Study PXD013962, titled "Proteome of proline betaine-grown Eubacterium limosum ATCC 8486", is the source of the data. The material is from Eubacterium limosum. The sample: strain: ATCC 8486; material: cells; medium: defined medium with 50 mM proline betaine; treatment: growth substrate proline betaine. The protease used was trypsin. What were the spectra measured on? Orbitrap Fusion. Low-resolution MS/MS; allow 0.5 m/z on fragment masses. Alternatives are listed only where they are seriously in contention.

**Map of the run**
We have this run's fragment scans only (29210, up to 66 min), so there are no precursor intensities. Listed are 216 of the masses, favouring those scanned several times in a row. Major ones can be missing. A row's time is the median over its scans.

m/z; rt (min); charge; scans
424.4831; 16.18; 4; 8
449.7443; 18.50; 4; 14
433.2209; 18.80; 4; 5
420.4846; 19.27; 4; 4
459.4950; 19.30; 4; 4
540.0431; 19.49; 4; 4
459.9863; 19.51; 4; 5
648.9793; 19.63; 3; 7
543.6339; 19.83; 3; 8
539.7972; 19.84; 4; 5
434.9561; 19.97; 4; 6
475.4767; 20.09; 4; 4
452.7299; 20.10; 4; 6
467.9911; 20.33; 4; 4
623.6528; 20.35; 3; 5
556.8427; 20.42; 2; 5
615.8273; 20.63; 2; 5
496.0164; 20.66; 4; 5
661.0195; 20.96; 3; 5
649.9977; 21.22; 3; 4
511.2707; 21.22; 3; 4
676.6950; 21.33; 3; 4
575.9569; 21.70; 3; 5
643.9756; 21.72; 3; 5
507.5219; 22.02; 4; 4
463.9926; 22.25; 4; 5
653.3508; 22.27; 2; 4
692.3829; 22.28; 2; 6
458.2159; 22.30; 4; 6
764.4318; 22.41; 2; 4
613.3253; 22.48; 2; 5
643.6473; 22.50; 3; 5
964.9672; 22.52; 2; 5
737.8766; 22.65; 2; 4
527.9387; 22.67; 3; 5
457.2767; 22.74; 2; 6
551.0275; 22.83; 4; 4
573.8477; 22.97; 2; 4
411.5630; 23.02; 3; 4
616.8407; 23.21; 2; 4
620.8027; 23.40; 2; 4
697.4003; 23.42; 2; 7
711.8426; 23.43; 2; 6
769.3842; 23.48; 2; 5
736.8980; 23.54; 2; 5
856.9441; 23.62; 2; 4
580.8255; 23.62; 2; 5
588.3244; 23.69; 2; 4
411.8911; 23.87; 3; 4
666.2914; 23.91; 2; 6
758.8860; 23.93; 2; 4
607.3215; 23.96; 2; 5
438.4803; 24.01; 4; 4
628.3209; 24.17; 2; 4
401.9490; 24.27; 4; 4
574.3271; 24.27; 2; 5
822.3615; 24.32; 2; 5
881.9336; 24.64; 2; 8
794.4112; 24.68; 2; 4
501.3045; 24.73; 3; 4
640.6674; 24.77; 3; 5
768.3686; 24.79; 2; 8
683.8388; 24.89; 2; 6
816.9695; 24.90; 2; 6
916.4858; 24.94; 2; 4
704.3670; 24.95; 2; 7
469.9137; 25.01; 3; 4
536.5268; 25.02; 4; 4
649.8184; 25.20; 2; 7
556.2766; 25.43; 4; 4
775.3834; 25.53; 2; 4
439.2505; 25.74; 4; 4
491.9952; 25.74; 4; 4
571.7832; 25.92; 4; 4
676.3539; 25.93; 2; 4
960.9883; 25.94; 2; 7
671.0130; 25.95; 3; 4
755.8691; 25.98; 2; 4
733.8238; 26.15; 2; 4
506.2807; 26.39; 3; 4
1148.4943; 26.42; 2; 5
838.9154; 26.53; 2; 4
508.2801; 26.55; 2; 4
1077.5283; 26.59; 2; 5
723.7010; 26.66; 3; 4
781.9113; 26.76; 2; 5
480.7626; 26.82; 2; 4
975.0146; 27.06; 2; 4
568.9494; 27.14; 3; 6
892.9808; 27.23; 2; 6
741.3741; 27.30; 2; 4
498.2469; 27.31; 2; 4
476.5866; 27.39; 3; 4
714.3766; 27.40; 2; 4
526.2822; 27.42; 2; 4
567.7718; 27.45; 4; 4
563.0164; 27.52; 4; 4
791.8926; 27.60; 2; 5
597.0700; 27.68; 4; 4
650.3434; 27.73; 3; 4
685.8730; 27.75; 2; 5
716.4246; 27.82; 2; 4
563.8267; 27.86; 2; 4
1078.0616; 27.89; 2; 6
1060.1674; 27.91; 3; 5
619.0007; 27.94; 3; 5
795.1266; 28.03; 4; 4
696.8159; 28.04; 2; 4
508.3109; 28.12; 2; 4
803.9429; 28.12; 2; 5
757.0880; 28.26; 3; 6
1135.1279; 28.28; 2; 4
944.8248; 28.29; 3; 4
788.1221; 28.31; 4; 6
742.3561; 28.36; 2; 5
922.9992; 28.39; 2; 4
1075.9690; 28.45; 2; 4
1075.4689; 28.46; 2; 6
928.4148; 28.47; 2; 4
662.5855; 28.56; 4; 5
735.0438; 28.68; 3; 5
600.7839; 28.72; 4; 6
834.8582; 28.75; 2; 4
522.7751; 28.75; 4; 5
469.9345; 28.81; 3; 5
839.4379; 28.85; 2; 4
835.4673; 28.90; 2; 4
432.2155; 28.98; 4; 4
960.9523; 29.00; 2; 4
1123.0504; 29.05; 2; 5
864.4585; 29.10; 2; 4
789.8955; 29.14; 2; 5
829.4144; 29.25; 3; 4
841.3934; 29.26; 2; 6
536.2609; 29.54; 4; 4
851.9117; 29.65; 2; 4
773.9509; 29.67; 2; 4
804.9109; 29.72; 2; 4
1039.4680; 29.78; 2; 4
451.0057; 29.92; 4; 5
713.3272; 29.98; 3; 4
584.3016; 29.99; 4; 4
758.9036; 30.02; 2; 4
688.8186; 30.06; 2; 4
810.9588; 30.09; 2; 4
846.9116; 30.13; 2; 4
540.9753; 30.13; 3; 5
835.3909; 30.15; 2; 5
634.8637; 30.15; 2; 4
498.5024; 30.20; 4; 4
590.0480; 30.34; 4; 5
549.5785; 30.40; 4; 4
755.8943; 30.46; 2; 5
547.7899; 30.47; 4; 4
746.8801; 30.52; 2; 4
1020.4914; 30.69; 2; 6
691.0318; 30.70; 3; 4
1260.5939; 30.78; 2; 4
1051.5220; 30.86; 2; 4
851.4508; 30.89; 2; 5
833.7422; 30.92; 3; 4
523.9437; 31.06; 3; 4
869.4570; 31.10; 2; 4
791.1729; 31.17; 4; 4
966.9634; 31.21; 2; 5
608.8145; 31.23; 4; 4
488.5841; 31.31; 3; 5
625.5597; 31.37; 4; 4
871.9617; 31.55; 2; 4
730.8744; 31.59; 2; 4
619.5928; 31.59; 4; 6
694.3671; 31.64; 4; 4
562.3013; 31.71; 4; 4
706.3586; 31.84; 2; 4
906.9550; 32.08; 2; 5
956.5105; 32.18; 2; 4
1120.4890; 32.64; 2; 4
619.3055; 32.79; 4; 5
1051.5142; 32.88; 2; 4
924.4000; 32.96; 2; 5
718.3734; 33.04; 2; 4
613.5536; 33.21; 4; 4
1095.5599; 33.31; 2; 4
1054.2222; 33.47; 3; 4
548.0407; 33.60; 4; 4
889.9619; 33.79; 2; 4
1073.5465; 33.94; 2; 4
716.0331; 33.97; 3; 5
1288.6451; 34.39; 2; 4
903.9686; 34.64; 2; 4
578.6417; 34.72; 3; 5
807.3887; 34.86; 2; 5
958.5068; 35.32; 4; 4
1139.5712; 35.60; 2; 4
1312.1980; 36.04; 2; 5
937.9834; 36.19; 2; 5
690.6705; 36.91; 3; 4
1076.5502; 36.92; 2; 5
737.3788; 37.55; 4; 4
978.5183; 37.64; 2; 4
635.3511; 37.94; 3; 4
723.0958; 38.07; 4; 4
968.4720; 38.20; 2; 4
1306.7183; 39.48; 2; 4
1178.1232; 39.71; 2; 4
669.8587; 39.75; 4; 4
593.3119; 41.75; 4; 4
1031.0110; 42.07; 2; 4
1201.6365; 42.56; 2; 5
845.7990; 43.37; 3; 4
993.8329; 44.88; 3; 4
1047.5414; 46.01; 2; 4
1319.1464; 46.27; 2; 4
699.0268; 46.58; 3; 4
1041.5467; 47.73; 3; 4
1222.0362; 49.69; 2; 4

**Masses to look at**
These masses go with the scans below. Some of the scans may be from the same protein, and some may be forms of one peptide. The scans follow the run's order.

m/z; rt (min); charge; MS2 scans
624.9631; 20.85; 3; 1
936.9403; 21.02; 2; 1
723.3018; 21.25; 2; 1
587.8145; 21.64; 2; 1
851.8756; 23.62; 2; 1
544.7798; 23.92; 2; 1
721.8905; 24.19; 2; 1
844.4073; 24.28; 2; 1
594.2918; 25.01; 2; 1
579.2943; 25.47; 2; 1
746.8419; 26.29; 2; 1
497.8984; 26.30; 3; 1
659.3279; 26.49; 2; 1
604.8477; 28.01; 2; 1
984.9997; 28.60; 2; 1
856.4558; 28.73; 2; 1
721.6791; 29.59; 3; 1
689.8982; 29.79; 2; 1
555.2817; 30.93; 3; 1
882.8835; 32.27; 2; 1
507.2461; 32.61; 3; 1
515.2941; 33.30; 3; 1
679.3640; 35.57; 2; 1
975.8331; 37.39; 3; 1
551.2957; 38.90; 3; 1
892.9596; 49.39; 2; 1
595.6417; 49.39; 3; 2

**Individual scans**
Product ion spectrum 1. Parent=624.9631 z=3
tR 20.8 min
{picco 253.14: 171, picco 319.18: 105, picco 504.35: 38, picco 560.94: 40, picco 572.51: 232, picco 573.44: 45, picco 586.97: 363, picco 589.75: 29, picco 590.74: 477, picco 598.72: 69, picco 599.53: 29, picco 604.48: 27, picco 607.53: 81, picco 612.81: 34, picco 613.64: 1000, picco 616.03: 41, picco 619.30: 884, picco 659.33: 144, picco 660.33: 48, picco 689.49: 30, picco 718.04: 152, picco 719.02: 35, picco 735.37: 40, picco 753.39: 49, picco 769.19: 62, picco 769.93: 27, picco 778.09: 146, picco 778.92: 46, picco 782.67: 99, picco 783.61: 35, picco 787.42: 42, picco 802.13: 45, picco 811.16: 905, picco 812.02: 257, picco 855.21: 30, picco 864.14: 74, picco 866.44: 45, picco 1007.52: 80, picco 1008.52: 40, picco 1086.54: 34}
Peak assignments: 319.18 y3, 659.33 y6, 787.42 y7, 1007.52 y9, 504.35 y9++, 560.94 y10++, 689.49 y13++, 718.04 y14++, 782.67 y15++, 811.16 y16++, 586.97 y17+++, 253.14 b2, 753.39 b8, 866.44 b9, 1086.54 b11, 778.09 b15++, 864.14 b17++, 735.37 b8-H2O, 619.30 precursor-H2O+++, 660.33 y6 13C, 1008.52 y9 13C
Call: DHGEGGSIIGYKPQDGDK
Est. probability: 99%

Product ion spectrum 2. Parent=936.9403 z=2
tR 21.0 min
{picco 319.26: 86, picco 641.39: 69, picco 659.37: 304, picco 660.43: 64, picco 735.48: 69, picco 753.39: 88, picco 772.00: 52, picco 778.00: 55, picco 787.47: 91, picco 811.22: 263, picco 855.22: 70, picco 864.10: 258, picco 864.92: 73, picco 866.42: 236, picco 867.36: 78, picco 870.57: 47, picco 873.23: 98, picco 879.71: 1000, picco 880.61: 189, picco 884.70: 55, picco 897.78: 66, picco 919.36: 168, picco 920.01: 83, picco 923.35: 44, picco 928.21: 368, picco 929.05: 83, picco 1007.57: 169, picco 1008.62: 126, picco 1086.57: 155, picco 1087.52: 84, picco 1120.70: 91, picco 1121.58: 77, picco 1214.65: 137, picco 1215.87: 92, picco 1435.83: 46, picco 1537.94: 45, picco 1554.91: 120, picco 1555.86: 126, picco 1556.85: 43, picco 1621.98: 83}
The same neutral mass as scan 1, at another charge and at about the same time. Shared peaks include scan 1's b11, b15++, b17++, y3, y6, y7, y9 and y16++.
Peak assignments: 319.26 y3, 659.37 y6, 787.47 y7, 1007.57 y9, 1120.70 y10, 811.22 y16++, 879.71 y17++, 753.39 b8, 866.42 b9, 923.35 b10, 1086.57 b11, 1214.65 b12, 1554.91 b15, 778.00 b15++, 864.10 b17++, 641.39 y6-H2O, 870.57 y17-H2O++, 735.48 b8-H2O, 1537.94 b15-NH3, 928.21 precursor-H2O++, 660.43 y6 13C, 867.36 b9 13C, 1008.62 y9 13C, 1087.52 b11 13C, 1121.58 y10 13C, 1555.86 b15 13C
Call: DHGEGGSIIGYKPQDGDK
Est. probability: 99%

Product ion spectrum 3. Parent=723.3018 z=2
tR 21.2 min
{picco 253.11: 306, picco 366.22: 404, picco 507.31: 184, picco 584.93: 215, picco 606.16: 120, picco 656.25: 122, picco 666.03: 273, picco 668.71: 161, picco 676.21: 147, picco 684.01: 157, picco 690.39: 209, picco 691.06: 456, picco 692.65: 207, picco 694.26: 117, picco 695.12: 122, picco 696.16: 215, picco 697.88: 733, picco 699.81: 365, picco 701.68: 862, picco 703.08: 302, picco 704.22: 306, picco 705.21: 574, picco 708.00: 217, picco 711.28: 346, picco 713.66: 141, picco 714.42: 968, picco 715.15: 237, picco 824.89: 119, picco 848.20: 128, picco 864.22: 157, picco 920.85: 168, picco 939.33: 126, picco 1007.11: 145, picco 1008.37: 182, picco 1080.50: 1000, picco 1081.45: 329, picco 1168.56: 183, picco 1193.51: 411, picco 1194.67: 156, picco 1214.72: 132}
Peak assignments: 507.31 y4, 1080.50 y9, 1193.51 y10, 666.03 y11++, 253.11 b2, 366.22 b3, 711.28 b6, 939.33 b8, 714.42 precursor-H2O++, 1081.45 y9 13C, 1194.67 y10 13C
Call: DHISEEIDC[Carbamidomethyl]N[Deamidated]GR
Est. probability: 98%

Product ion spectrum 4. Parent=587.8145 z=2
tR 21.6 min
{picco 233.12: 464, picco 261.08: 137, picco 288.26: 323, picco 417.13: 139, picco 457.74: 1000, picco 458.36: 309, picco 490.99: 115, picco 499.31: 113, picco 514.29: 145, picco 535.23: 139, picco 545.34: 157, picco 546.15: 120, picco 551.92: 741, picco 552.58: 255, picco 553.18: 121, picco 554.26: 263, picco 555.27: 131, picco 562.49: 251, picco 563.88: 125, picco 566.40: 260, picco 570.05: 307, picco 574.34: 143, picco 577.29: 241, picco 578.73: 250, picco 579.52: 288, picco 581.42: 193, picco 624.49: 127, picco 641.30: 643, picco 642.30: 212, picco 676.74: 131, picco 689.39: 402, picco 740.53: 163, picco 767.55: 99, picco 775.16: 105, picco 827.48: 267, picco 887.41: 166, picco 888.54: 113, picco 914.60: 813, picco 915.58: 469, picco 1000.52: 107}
Peak assignments: 288.26 y2, 554.26 y4, 641.30 y5, 740.53 y6, 827.48 y7, 914.60 y8, 457.74 y8++, 514.29 y9++, 261.08 b2, 887.41 b8, 1000.52 b9, 233.12 a2, 417.13 y3 or b4-H2O, 578.73 precursor-H2O++, 642.30 y5 13C, 888.54 b8 13C, 915.58 y8 13C
Call: FISSVSHELR
Est. probability: 99%

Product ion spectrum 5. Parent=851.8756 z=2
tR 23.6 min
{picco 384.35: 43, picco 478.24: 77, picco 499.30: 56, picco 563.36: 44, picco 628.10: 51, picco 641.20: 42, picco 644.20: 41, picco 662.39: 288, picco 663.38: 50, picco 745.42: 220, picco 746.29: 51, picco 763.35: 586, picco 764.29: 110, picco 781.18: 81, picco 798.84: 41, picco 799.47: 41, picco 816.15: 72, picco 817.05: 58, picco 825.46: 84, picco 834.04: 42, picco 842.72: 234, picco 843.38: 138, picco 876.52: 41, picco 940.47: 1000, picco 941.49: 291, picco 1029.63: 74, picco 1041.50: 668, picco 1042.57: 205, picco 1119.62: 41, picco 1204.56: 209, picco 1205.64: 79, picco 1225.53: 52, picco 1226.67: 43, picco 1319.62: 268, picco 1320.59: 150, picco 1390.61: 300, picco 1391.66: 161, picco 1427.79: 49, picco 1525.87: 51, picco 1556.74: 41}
Peak assignments: 478.24 y4, 641.20 y5, 843.38 y7, 940.47 y8, 1041.50 y9, 1204.56 y10, 1319.62 y11, 1390.61 y12, 781.18 y14++, 384.35 b5, 499.30 b6, 662.39 b7, 763.35 b8, 1225.53 b12, 1427.79 b14, 1556.74 b15, 825.46 y7-H2O, 644.20 b7-H2O, 745.42 b8-H2O or y13++, 842.72 precursor-H2O++, 663.38 b7 13C, 764.29 b8 13C, 941.49 y8 13C, 1042.57 y9 13C, 1205.64 y10 13C, 1226.67 b12 13C, 1320.59 y11 13C, 1391.66 y12 13C
Call: AAAVADYTPSDYSDEK
Est. probability: 99%

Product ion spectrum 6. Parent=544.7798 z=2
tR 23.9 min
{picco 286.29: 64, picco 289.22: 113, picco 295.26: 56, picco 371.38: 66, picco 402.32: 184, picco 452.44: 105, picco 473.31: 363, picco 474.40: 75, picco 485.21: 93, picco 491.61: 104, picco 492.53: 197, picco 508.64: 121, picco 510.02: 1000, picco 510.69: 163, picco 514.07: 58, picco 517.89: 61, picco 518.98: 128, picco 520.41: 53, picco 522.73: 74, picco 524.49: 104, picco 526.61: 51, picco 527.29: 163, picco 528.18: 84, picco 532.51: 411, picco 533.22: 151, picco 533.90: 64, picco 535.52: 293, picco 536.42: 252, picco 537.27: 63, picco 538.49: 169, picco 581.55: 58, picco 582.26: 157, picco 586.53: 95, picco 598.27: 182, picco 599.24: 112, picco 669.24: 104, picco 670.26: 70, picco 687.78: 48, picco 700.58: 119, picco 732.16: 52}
Peak assignments: 289.22 y2, 402.32 y3, 473.31 y4, 586.53 y5, 700.58 y6, 485.21 b5-H2O, 598.27 b6-H2O, 474.40 y4 13C
Call: EGAMNIALNR
Est. probability: 99%

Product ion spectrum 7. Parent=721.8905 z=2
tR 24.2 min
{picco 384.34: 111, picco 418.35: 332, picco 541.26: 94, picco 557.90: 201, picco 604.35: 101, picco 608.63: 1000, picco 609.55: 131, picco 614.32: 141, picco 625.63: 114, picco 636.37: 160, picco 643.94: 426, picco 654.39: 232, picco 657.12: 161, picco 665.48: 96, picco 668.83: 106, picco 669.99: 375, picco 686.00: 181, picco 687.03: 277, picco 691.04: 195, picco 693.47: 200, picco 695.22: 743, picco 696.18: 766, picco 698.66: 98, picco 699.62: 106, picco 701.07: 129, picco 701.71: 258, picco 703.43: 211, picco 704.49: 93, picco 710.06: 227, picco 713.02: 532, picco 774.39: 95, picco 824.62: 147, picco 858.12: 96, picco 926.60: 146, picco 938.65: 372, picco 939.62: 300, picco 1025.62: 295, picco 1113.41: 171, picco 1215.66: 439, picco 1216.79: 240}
Peak assignments: 418.35 y4, 654.39 y6, 824.62 y8, 938.65 y9, 1215.66 y11, 608.63 y11++, 926.60 b8, 1025.62 b9, 713.02 precursor-H2O++, 1216.79 y11 13C
Call: NINYNVAHVSLAK
Est. probability: 99%

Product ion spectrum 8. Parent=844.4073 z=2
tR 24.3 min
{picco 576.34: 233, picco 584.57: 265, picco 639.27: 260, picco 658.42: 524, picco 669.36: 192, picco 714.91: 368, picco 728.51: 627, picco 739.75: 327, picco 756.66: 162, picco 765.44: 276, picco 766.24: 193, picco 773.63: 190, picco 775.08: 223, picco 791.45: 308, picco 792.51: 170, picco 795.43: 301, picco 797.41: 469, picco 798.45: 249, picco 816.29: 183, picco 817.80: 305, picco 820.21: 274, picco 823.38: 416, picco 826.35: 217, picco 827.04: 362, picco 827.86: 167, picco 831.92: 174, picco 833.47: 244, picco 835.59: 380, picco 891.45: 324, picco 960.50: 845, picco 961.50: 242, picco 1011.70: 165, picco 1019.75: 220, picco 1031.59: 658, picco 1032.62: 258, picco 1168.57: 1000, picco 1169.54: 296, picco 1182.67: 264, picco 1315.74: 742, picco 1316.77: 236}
Peak assignments: 669.36 y6, 797.41 y8, 960.50 y9, 1031.59 y10, 1168.57 y11, 1315.74 y12, 658.42 y12++, 714.91 y13++, 765.44 y14++, 728.51 b7, 891.45 b8, 1182.67 b11, 835.59 precursor-H2O++, 798.45 y8 13C, 961.50 y9 13C, 1032.62 y10 13C, 1169.54 y11 13C, 1316.77 y12 13C
Call: SATIFHAYGAYSGQSK
Est. probability: 99%

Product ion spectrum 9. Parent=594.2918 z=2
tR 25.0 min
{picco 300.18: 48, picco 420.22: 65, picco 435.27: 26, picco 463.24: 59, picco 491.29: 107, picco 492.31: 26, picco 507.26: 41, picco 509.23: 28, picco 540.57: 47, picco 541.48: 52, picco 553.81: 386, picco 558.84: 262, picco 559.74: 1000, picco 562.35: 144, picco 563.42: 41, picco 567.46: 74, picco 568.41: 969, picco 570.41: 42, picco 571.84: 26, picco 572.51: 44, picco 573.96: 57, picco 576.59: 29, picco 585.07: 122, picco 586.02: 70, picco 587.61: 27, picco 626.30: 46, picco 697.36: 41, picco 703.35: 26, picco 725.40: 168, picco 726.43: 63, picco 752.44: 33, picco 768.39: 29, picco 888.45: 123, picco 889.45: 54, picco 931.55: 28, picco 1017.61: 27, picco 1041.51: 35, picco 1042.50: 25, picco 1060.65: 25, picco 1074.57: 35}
Peak assignments: 420.22 y3, 491.29 y4, 562.35 y5, 725.40 y6, 888.45 y7, 1017.61 y8, 509.23 y8++, 1074.57 y9, 300.18 b3, 463.24 b4, 626.30 b5, 697.36 b6, 768.39 b7, 1041.51 b9, 435.27 a4, 585.07 precursor-H2O++, 492.31 y4 13C, 563.42 y5 13C, 726.43 y6 13C, 889.45 y7 13C, 1042.50 b9 13C
Call: LGEYYAAC[Carbamidomethyl]IK
Est. probability: 99%

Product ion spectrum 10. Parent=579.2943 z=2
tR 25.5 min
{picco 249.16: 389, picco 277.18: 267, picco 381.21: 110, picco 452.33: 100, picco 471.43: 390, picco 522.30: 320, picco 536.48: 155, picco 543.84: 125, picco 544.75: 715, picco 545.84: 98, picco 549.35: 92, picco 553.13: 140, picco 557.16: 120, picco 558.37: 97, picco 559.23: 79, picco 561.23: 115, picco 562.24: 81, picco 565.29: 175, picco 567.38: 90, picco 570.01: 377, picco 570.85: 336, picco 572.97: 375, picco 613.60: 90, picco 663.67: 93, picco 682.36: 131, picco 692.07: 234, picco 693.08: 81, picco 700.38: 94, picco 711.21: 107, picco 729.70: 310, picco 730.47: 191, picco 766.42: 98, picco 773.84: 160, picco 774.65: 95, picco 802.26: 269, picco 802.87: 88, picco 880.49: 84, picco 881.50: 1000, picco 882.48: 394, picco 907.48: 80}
Peak assignments: 381.21 y3, 452.33 y4, 565.29 y5, 766.42 y7, 881.50 y8, 277.18 b2, 907.48 b8-NH3, 249.16 a2, 570.01 precursor-H2O++, 882.48 y8 13C
Call: YIDNSLAFSK
Est. probability: 99%

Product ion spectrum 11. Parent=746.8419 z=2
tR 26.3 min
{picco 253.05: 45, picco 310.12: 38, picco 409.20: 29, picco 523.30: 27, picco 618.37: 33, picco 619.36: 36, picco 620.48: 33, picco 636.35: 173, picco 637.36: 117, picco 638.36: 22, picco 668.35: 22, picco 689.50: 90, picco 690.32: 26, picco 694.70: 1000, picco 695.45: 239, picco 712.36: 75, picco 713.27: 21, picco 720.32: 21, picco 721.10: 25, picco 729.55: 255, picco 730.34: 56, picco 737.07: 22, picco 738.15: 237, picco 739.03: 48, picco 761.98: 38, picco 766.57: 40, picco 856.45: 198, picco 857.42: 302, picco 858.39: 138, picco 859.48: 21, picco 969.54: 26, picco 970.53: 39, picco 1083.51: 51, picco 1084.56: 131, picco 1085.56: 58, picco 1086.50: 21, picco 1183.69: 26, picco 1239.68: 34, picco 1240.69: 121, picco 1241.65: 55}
Peak assignments: 856.45 y6, 969.54 y7, 1083.51 y8, 1239.68 y10, 253.05 b2, 310.12 b3, 409.20 b4, 523.30 b5, 636.35 b6, 618.37 b6-H2O, 619.36 b6-NH3, 738.15 precursor-NH3++
Call: DHGVNIPYC[Carbamidomethyl]FNR via the M+1 peak
Est. probability: 55%
Runners-up: DHGVNIPYC[Carbamidomethyl]FN[Deamidated]R, 20%
Deamidation and a 13C precursor both add about 1 Da.

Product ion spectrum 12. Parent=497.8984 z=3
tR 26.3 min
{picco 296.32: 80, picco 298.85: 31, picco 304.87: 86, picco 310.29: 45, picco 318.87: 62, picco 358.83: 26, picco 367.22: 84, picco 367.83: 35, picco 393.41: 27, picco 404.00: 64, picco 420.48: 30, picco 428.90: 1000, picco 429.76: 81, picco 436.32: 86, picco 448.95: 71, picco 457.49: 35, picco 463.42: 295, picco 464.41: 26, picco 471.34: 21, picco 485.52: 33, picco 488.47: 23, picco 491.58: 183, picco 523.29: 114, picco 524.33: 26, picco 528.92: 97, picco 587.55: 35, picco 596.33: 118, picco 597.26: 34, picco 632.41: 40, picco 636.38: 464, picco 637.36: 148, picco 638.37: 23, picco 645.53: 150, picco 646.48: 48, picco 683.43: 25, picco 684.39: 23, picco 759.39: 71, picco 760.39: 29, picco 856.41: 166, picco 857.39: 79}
Peak assignments: 436.32 y3, 596.33 y4, 759.39 y5, 856.41 y6, 428.90 y6++, 485.52 y7++, 523.29 b5, 636.38 b6, 318.87 b6++, 367.22 b7++, 448.95 b8++, 528.92 b9++, 524.33 b5 13C, 597.26 y4 13C, 637.36 b6 13C, 760.39 y5 13C, 857.39 y6 13C
Call: DHGVNIPYC[Carbamidomethyl]FNR
Est. probability: 99%

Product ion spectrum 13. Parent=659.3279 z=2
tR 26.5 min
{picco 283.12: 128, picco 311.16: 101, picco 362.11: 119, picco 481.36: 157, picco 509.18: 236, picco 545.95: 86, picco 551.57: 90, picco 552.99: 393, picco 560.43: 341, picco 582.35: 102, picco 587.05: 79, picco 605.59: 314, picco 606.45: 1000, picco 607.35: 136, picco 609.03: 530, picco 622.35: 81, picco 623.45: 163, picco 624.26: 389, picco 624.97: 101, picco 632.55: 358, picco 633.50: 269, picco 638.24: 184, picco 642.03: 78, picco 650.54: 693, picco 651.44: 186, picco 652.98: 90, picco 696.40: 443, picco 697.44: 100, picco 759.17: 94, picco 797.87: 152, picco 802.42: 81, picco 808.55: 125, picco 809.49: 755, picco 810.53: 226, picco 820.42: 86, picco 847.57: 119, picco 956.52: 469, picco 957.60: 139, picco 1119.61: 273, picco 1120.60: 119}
Peak assignments: 481.36 y4, 582.35 y5, 696.40 y6, 809.49 y7, 956.52 y8, 1119.61 y9, 560.43 y9++, 609.03 y10++, 362.11 b3, 509.18 b4, 622.35 b5, 820.42 b7-NH3, 650.54 precursor-H2O++, 697.44 y6 13C, 810.53 y7 13C, 957.60 y8 13C, 1120.60 y9 13C
Call: TPYFINTGNYK
Est. probability: 99%

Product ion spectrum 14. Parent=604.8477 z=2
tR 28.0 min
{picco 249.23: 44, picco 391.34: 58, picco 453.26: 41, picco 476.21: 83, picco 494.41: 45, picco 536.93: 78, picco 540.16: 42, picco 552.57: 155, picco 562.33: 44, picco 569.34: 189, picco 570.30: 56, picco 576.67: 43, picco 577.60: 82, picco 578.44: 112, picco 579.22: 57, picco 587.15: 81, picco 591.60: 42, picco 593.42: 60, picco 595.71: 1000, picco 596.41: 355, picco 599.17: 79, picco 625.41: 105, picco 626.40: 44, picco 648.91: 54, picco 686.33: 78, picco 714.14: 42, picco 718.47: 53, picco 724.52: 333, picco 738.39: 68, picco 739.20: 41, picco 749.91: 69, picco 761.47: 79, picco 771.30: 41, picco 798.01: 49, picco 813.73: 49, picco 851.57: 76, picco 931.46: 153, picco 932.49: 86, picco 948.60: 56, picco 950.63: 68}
Peak assignments: 625.41 y5, 738.39 y6, 851.57 y7, 950.63 y8, 476.21 y8++, 453.26 b4-H2O, 931.46 b8-H2O, 595.71 precursor-H2O++, 626.40 y5 13C, 739.20 y6 13C, 932.49 b8-H2O 13C
Call: EEVLIDHILK
Est. probability: 99%

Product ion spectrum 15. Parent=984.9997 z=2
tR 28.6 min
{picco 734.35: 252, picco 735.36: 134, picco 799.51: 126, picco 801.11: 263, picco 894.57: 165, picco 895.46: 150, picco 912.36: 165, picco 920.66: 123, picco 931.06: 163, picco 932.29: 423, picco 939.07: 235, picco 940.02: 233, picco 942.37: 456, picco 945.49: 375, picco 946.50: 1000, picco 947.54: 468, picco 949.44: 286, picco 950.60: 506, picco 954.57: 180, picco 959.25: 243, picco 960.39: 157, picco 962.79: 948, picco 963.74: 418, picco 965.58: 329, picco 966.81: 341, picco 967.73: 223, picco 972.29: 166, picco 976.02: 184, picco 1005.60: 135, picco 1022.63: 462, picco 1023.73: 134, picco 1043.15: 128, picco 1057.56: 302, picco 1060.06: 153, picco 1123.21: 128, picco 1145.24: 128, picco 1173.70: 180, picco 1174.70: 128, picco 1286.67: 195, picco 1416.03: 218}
Peak assignments: 734.35 y7, 946.50 y9, 1173.70 y11, 1286.67 y12, 1416.03 y13, 920.66 y16++, 894.57 b7, 1022.63 b8, 1005.60 b8-NH3, 735.36 y7 13C, 947.54 y9 13C, 1023.73 b8 13C, 1174.70 y11 13C
Call: KYNFEIVQPDSGVLAC[Carbamidomethyl]K via the M+1 peak
Est. probability: 90%

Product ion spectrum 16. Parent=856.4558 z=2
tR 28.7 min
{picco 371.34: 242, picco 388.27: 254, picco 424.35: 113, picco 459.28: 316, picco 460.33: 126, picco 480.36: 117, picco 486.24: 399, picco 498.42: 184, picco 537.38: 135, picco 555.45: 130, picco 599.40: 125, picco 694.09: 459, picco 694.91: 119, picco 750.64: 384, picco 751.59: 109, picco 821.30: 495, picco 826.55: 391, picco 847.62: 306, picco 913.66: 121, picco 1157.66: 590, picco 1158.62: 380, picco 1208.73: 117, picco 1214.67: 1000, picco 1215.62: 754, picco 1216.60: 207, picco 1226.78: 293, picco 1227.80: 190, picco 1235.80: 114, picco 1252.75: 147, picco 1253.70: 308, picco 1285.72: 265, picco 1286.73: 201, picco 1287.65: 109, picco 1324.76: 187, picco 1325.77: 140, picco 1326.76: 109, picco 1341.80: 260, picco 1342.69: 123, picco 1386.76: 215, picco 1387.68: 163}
Peak assignments: 371.34 y3, 486.24 y4, 599.40 y5, 1157.66 y10, 1214.67 y11, 1285.72 y12, 1386.76 y13, 694.09 y13++, 750.64 y14++, 498.42 b5, 555.45 b6, 913.66 b9, 1226.78 b12, 1341.80 b13, 480.36 b5-H2O, 537.38 b6-H2O, 1208.73 b12-H2O, 847.62 precursor-H2O++, 1158.62 y10 13C, 1215.62 y11 13C, 1227.80 b12 13C, 1286.73 y12 13C, 1342.69 b13 13C, 1387.68 y13 13C
Call: VLITAGPTC[Carbamidomethyl]EAIDPVR
Est. probability: 99%

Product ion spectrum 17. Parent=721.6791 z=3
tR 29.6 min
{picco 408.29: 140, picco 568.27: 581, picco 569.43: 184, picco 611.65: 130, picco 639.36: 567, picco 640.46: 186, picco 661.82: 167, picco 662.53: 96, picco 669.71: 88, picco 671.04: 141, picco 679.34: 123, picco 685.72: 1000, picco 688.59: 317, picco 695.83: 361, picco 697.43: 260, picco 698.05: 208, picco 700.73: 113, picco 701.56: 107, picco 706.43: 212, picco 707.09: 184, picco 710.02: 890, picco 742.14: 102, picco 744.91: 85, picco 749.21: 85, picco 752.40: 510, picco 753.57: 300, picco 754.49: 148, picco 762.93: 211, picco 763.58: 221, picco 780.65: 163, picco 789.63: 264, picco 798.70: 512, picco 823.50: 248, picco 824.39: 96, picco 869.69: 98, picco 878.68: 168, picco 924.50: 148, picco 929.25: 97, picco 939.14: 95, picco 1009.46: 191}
Peak assignments: 408.29 y3, 568.27 y4, 639.36 y5, 752.40 y6, 823.50 y7, 685.72 y12++, 671.04 b13++, 706.43 b14++, 762.93 b15++, 798.70 b16++, 878.68 b17++, 929.25 b18++, 697.43 b14-H2O++, 789.63 b16-H2O++, 869.69 b17-H2O++, 924.50 y8 or b9, 569.43 y4 13C, 640.46 y5 13C, 753.57 y6 13C, 824.39 y7 13C
Call: LAHGLADDMLTTTALAC[Carbamidomethyl]TC[Carbamidomethyl]K
Est. probability: 99%

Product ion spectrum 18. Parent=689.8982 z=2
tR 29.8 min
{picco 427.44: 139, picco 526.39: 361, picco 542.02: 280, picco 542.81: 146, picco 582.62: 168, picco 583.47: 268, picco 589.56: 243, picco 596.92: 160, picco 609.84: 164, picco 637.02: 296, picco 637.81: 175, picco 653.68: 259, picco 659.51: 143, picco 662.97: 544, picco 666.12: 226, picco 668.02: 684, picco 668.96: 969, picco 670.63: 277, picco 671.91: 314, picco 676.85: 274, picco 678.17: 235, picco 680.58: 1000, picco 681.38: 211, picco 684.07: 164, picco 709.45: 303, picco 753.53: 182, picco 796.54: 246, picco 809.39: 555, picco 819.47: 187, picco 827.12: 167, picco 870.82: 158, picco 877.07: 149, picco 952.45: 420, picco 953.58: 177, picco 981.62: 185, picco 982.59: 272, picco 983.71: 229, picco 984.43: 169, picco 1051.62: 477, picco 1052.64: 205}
Peak assignments: 709.45 y7, 796.54 y8, 952.45 y10, 427.44 b4, 583.47 b6, 670.63 b7, 680.58 precursor-H2O++, 953.58 y10 13C
Call: TVILGVSGSIAAYK
Est. probability: 90%

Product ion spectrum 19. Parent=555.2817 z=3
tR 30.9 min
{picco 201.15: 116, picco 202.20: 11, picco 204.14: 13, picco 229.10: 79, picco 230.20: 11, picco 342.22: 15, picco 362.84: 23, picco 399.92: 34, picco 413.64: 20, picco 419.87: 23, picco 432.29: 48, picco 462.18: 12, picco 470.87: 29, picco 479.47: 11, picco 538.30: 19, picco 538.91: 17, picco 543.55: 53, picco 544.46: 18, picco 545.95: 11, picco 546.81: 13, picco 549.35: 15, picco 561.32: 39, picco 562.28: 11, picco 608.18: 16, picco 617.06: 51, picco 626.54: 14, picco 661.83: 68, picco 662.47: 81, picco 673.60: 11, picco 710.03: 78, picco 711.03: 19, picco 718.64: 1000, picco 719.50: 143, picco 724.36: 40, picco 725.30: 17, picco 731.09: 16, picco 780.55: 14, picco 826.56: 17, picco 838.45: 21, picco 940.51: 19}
Peak assignments: 432.29 y4, 561.32 y5, 724.36 y6, 362.84 y6++, 838.45 y7, 419.87 y7++, 661.83 y11++, 718.64 y12++, 229.10 b2, 413.64 b7++, 940.51 b8, 470.87 b8++, 617.06 b10++, 201.15 a2, 562.28 y5 13C, 725.30 y6 13C
Call: DIIAHLYNYEIDGK
Est. probability: 99%

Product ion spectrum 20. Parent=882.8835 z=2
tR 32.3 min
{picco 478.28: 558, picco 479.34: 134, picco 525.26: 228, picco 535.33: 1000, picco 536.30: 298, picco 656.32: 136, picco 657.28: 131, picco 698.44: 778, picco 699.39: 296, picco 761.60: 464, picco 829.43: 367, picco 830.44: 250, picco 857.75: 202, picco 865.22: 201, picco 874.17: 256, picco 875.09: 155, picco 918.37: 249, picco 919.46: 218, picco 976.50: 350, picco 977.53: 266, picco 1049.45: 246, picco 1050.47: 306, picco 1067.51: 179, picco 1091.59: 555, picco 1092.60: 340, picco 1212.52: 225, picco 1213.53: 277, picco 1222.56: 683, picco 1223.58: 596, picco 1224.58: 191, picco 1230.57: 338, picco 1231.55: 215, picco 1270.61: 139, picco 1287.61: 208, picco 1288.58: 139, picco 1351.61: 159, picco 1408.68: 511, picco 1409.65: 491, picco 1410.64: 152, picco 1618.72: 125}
Peak assignments: 478.28 y4, 535.33 y5, 698.44 y6, 829.43 y7, 976.50 y8, 1091.59 y9, 1222.56 y10, 1351.61 y11, 1408.68 y12, 761.60 y13++, 1067.51 b9, 1230.57 b10, 1287.61 b11, 1618.72 b14, 525.26 b5-H2O, 656.32 b6-H2O, 918.37 b8-H2O, 1049.45 b9-H2O, 1050.47 b9-NH3, 1212.52 b10-H2O, 1213.53 b10-NH3, 1270.61 b11-NH3, 874.17 precursor-H2O++, 479.34 y4 13C, 536.30 y5 13C, 699.39 y6 13C, 830.44 y7 13C, 977.53 y8 13C, 1092.60 y9 13C, 1223.58 y10 13C, 1231.55 b10 13C, 1288.58 b11 13C, 1409.65 y12 13C
Call: ENIGEMDFMYGPAYK
Est. probability: 99%

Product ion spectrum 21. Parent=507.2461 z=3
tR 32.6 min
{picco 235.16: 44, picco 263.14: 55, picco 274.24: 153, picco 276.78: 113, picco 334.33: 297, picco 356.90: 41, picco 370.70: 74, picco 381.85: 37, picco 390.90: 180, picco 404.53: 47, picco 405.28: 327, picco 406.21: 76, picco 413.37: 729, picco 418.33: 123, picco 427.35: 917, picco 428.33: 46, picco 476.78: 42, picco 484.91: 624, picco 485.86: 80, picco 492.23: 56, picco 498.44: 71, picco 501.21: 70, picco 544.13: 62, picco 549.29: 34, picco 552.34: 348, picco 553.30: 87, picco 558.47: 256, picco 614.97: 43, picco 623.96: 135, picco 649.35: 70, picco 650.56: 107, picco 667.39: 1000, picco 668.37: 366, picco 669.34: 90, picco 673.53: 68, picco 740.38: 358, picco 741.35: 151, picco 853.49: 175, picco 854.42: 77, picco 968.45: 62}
Peak assignments: 274.24 y2, 405.28 y3, 552.34 y4, 276.78 y4++, 667.39 y5, 334.33 y5++, 390.90 y6++, 650.56 y10++, 740.38 b6, 370.70 b6++, 853.49 b7, 427.35 b7++, 968.45 b8, 484.91 b8++, 558.47 b9++, 623.96 b10++, 673.53 b11++, 649.35 y5-H2O, 381.85 y6-H2O++, 418.33 b7-H2O++, 549.29 b9-H2O++, 614.97 b10-H2O++, 406.21 y3 13C, 553.30 y4 13C, 668.37 y5 13C, 741.35 b6 13C, 854.42 b7 13C
Call: GYKEDFIDFMVR
Est. probability: 99%

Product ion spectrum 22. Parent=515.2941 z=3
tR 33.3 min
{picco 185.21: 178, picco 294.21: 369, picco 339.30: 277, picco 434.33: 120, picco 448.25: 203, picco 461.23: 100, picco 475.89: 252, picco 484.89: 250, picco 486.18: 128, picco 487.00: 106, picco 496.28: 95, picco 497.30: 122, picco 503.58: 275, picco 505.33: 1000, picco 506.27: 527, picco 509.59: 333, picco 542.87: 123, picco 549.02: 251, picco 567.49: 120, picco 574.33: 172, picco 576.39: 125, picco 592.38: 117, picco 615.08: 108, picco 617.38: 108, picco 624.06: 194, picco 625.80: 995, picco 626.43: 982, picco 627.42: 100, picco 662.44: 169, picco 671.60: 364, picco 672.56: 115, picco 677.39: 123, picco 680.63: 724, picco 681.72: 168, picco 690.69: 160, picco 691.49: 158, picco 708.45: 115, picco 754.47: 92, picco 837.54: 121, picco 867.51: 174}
Peak assignments: 448.25 y4, 505.33 y5, 576.39 y6, 677.39 y7, 339.30 y7++, 567.49 y11++, 624.06 y12++, 680.63 y13++, 185.21 b2, 754.47 b7, 867.51 b8, 434.33 b8++, 484.89 b9++, 549.02 b11++, 592.38 b12++, 671.60 y13-H2O++, 475.89 b9-H2O++, 509.59 precursor-H2O+++
Call: AIIIEDVITAGSSVR
Est. probability: 99%

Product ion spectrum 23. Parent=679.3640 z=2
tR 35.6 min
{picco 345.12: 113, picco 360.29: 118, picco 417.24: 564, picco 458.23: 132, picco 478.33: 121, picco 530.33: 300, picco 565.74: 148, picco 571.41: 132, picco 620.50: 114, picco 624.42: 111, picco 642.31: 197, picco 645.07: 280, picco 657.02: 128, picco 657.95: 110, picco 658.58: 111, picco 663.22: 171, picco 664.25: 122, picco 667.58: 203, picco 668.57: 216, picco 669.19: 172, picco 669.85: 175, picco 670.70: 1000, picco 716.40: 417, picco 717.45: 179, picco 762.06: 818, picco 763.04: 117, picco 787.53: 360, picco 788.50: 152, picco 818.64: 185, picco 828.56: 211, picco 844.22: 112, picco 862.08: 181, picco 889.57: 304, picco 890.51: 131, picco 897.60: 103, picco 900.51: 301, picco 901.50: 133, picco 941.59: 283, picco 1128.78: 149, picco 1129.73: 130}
Peak assignments: 360.29 y3, 417.24 y4, 530.33 y5, 716.40 y6, 787.53 y7, 900.51 y8, 1128.78 y10, 345.12 b3, 458.23 b4, 571.41 b5, 642.31 b6, 828.56 b7, 941.59 b8, 624.42 b6-H2O, 670.70 precursor-H2O++, 717.45 y6 13C, 788.50 y7 13C, 901.50 y8 13C, 1129.73 y10 13C
Call: TQDILAWLGANR
Est. probability: 99%

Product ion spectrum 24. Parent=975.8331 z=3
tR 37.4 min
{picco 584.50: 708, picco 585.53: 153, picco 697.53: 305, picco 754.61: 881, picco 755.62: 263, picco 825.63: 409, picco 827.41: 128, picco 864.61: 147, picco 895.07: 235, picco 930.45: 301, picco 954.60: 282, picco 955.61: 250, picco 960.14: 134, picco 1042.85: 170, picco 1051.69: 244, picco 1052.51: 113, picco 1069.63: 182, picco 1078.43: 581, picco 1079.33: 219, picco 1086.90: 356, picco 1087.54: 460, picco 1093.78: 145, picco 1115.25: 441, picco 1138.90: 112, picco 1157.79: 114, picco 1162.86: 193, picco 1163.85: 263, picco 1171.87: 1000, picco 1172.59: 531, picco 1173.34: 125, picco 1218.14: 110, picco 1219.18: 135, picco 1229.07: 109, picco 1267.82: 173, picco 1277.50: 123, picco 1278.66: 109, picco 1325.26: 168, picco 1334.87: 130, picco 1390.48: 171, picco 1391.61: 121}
Peak assignments: none made
Call: not identified

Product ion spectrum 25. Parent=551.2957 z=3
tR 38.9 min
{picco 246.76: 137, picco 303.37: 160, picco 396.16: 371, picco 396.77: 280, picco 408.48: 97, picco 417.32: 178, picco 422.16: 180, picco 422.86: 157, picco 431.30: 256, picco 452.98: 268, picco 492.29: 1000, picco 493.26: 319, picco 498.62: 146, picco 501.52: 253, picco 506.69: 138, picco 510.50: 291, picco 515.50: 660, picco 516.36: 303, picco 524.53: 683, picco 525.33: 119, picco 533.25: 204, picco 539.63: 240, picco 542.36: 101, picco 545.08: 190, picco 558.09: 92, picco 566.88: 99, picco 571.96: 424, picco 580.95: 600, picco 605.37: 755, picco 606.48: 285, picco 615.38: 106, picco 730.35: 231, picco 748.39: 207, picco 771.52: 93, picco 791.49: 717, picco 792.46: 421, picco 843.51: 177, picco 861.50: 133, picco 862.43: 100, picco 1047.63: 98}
Peak assignments: 492.29 y4, 246.76 y4++, 605.37 y5, 303.37 y5++, 791.49 y6, 396.16 y6++, 452.98 y7++, 510.50 y8++, 566.88 y9++, 748.39 b6, 861.50 b7, 431.30 b7++, 1047.63 b8, 524.53 b8++, 580.95 b9++, 501.52 y8-H2O++, 615.38 b5-H2O, 730.35 b6-H2O, 843.51 b7-H2O, 515.50 b8-H2O++, 571.96 b9-H2O++, 493.26 y4 13C, 606.48 y5 13C, 792.46 y6 13C
Call: EKDFLDLWLPTFK
Est. probability: 99%

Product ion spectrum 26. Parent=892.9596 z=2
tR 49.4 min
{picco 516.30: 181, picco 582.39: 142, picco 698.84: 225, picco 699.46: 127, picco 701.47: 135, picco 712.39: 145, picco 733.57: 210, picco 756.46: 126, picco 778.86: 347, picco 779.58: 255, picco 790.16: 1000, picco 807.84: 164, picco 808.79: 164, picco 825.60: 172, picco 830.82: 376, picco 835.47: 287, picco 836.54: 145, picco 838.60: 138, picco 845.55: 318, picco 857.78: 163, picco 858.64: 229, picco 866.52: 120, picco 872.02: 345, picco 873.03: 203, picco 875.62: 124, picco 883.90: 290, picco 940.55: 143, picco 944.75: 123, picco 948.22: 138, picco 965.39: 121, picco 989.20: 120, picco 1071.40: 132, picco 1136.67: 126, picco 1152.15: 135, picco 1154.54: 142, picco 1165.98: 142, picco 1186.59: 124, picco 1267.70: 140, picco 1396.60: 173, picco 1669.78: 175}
Peak assignments: 845.55 y7, 1186.59 y10, 712.39 b7, 825.60 b8, 940.55 b9, 1154.54 b11, 1267.70 b12, 1396.60 b13, 1669.78 b15, 582.39 b6-NH3, 1136.67 b11-H2O, 883.90 precursor-H2O++
Call: ENVAGQILDTILEC[Carbamidomethyl]LP
Est. probability: 99%

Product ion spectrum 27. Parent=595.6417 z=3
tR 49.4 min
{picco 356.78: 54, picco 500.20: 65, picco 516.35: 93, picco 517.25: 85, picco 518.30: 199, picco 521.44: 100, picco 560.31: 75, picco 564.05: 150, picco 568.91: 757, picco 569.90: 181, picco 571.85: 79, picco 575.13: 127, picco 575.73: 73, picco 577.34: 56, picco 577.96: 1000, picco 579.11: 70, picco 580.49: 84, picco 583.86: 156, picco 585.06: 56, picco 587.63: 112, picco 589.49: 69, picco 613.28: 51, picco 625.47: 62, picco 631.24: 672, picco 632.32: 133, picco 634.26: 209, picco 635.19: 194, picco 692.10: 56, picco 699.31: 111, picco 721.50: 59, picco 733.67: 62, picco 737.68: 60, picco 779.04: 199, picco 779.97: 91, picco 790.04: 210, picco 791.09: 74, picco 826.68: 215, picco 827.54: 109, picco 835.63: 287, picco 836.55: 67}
Peak assignments: 518.30 y4, 631.24 y5, 521.44 b10++, 577.96 b11++, 634.26 b12++, 699.31 b13++, 779.04 b14++, 835.63 b15++, 500.20 y4-H2O, 613.28 y5-H2O, 568.91 b11-H2O++, 625.47 b12-H2O++, 826.68 b15-H2O++, 632.32 y5 13C
Call: ENVAGQILDTILEC[Carbamidomethyl]LP
Est. probability: 60%

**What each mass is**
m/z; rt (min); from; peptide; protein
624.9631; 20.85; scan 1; DHGEGGSIIGYKPQDGDK; pyrE
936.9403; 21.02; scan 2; DHGEGGSIIGYKPQDGDK; pyrE
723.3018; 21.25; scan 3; DHISEEIDC[Carbamidomethyl]N[Deamidated]GR; histidine kinase (A0AAC9W3E3)
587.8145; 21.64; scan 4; FISSVSHELR; histidine kinase (A0AAC9W3E3)
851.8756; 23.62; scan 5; AAAVADYTPSDYSDEK; coaBC
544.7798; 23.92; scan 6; EGAMNIALNR; coaBC
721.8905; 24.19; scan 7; NINYNVAHVSLAK; coaBC
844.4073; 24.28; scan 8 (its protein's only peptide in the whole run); SATIFHAYGAYSGQSK; DUF2179 domain-containing protein (A0AAC9QSW8) (rests on one peptide)
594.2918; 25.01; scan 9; LGEYYAAC[Carbamidomethyl]IK; pyrE
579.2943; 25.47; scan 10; YIDNSLAFSK; histidine kinase (A0AAC9W3E3)
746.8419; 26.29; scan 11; DHGVNIPYC[Carbamidomethyl]FNR via the M+1 peak (uncertain); pyrE, if the peptide is right
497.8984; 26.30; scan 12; DHGVNIPYC[Carbamidomethyl]FNR; pyrE
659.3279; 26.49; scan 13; TPYFINTGNYK; pyrE
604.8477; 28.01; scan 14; EEVLIDHILK; coaBC
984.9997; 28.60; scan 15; KYNFEIVQPDSGVLAC[Carbamidomethyl]K via the M+1 peak; coaBC
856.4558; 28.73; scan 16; VLITAGPTC[Carbamidomethyl]EAIDPVR; coaBC
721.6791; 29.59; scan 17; LAHGLADDMLTTTALAC[Carbamidomethyl]TC[Carbamidomethyl]K; coaBC
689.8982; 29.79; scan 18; TVILGVSGSIAAYK; coaBC
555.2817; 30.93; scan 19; DIIAHLYNYEIDGK; pyrE
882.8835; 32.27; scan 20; ENIGEMDFMYGPAYK; pyrE
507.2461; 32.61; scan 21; GYKEDFIDFMVR; pyrE
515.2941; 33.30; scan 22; AIIIEDVITAGSSVR; pyrE
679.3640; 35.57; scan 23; TQDILAWLGANR; coaBC
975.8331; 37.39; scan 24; unknown; -
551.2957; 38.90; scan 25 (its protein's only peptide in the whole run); EKDFLDLWLPTFK; Uroporphyrinogen decarboxylase (URO-D) domain-containing protein (A0AAC9QTY9) (rests on one peptide)
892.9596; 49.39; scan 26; ENVAGQILDTILEC[Carbamidomethyl]LP; coaBC
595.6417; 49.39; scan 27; ENVAGQILDTILEC[Carbamidomethyl]LP (uncertain); coaBC, if the peptide is right

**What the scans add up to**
- Scans 1, 2, 9, 12, 13, 19, 20, 21 and 22: 8 peptides of Orotate phosphoribosyltransferase (pyrE, A0AAC9QVD9). These scans cover residues 2-13, 30-40, 48-72, 87-98, 103-135 and 188-201 of its 221 residues. Scan 11 may belong here too.
- Scans 3, 4 and 10: 3 peptides of histidine kinase (B2M23_14085, A0AAC9W3E3). These scans cover residues 72-81, 316-327 and 365-374 of its 600 residues.
- Scans 5, 6, 7, 14, 15, 16, 17, 18, 23 and 26: 10 peptides of Coenzyme A biosynthesis bifunctional protein CoaBC (coaBC, A0AAC9QX68). These scans cover residues 7-20, 68-80, 98-117, 143-159, 169-178, 191-206, 274-289, 294-315 and 383-398 of its 398 residues. Scan 27 may belong here too.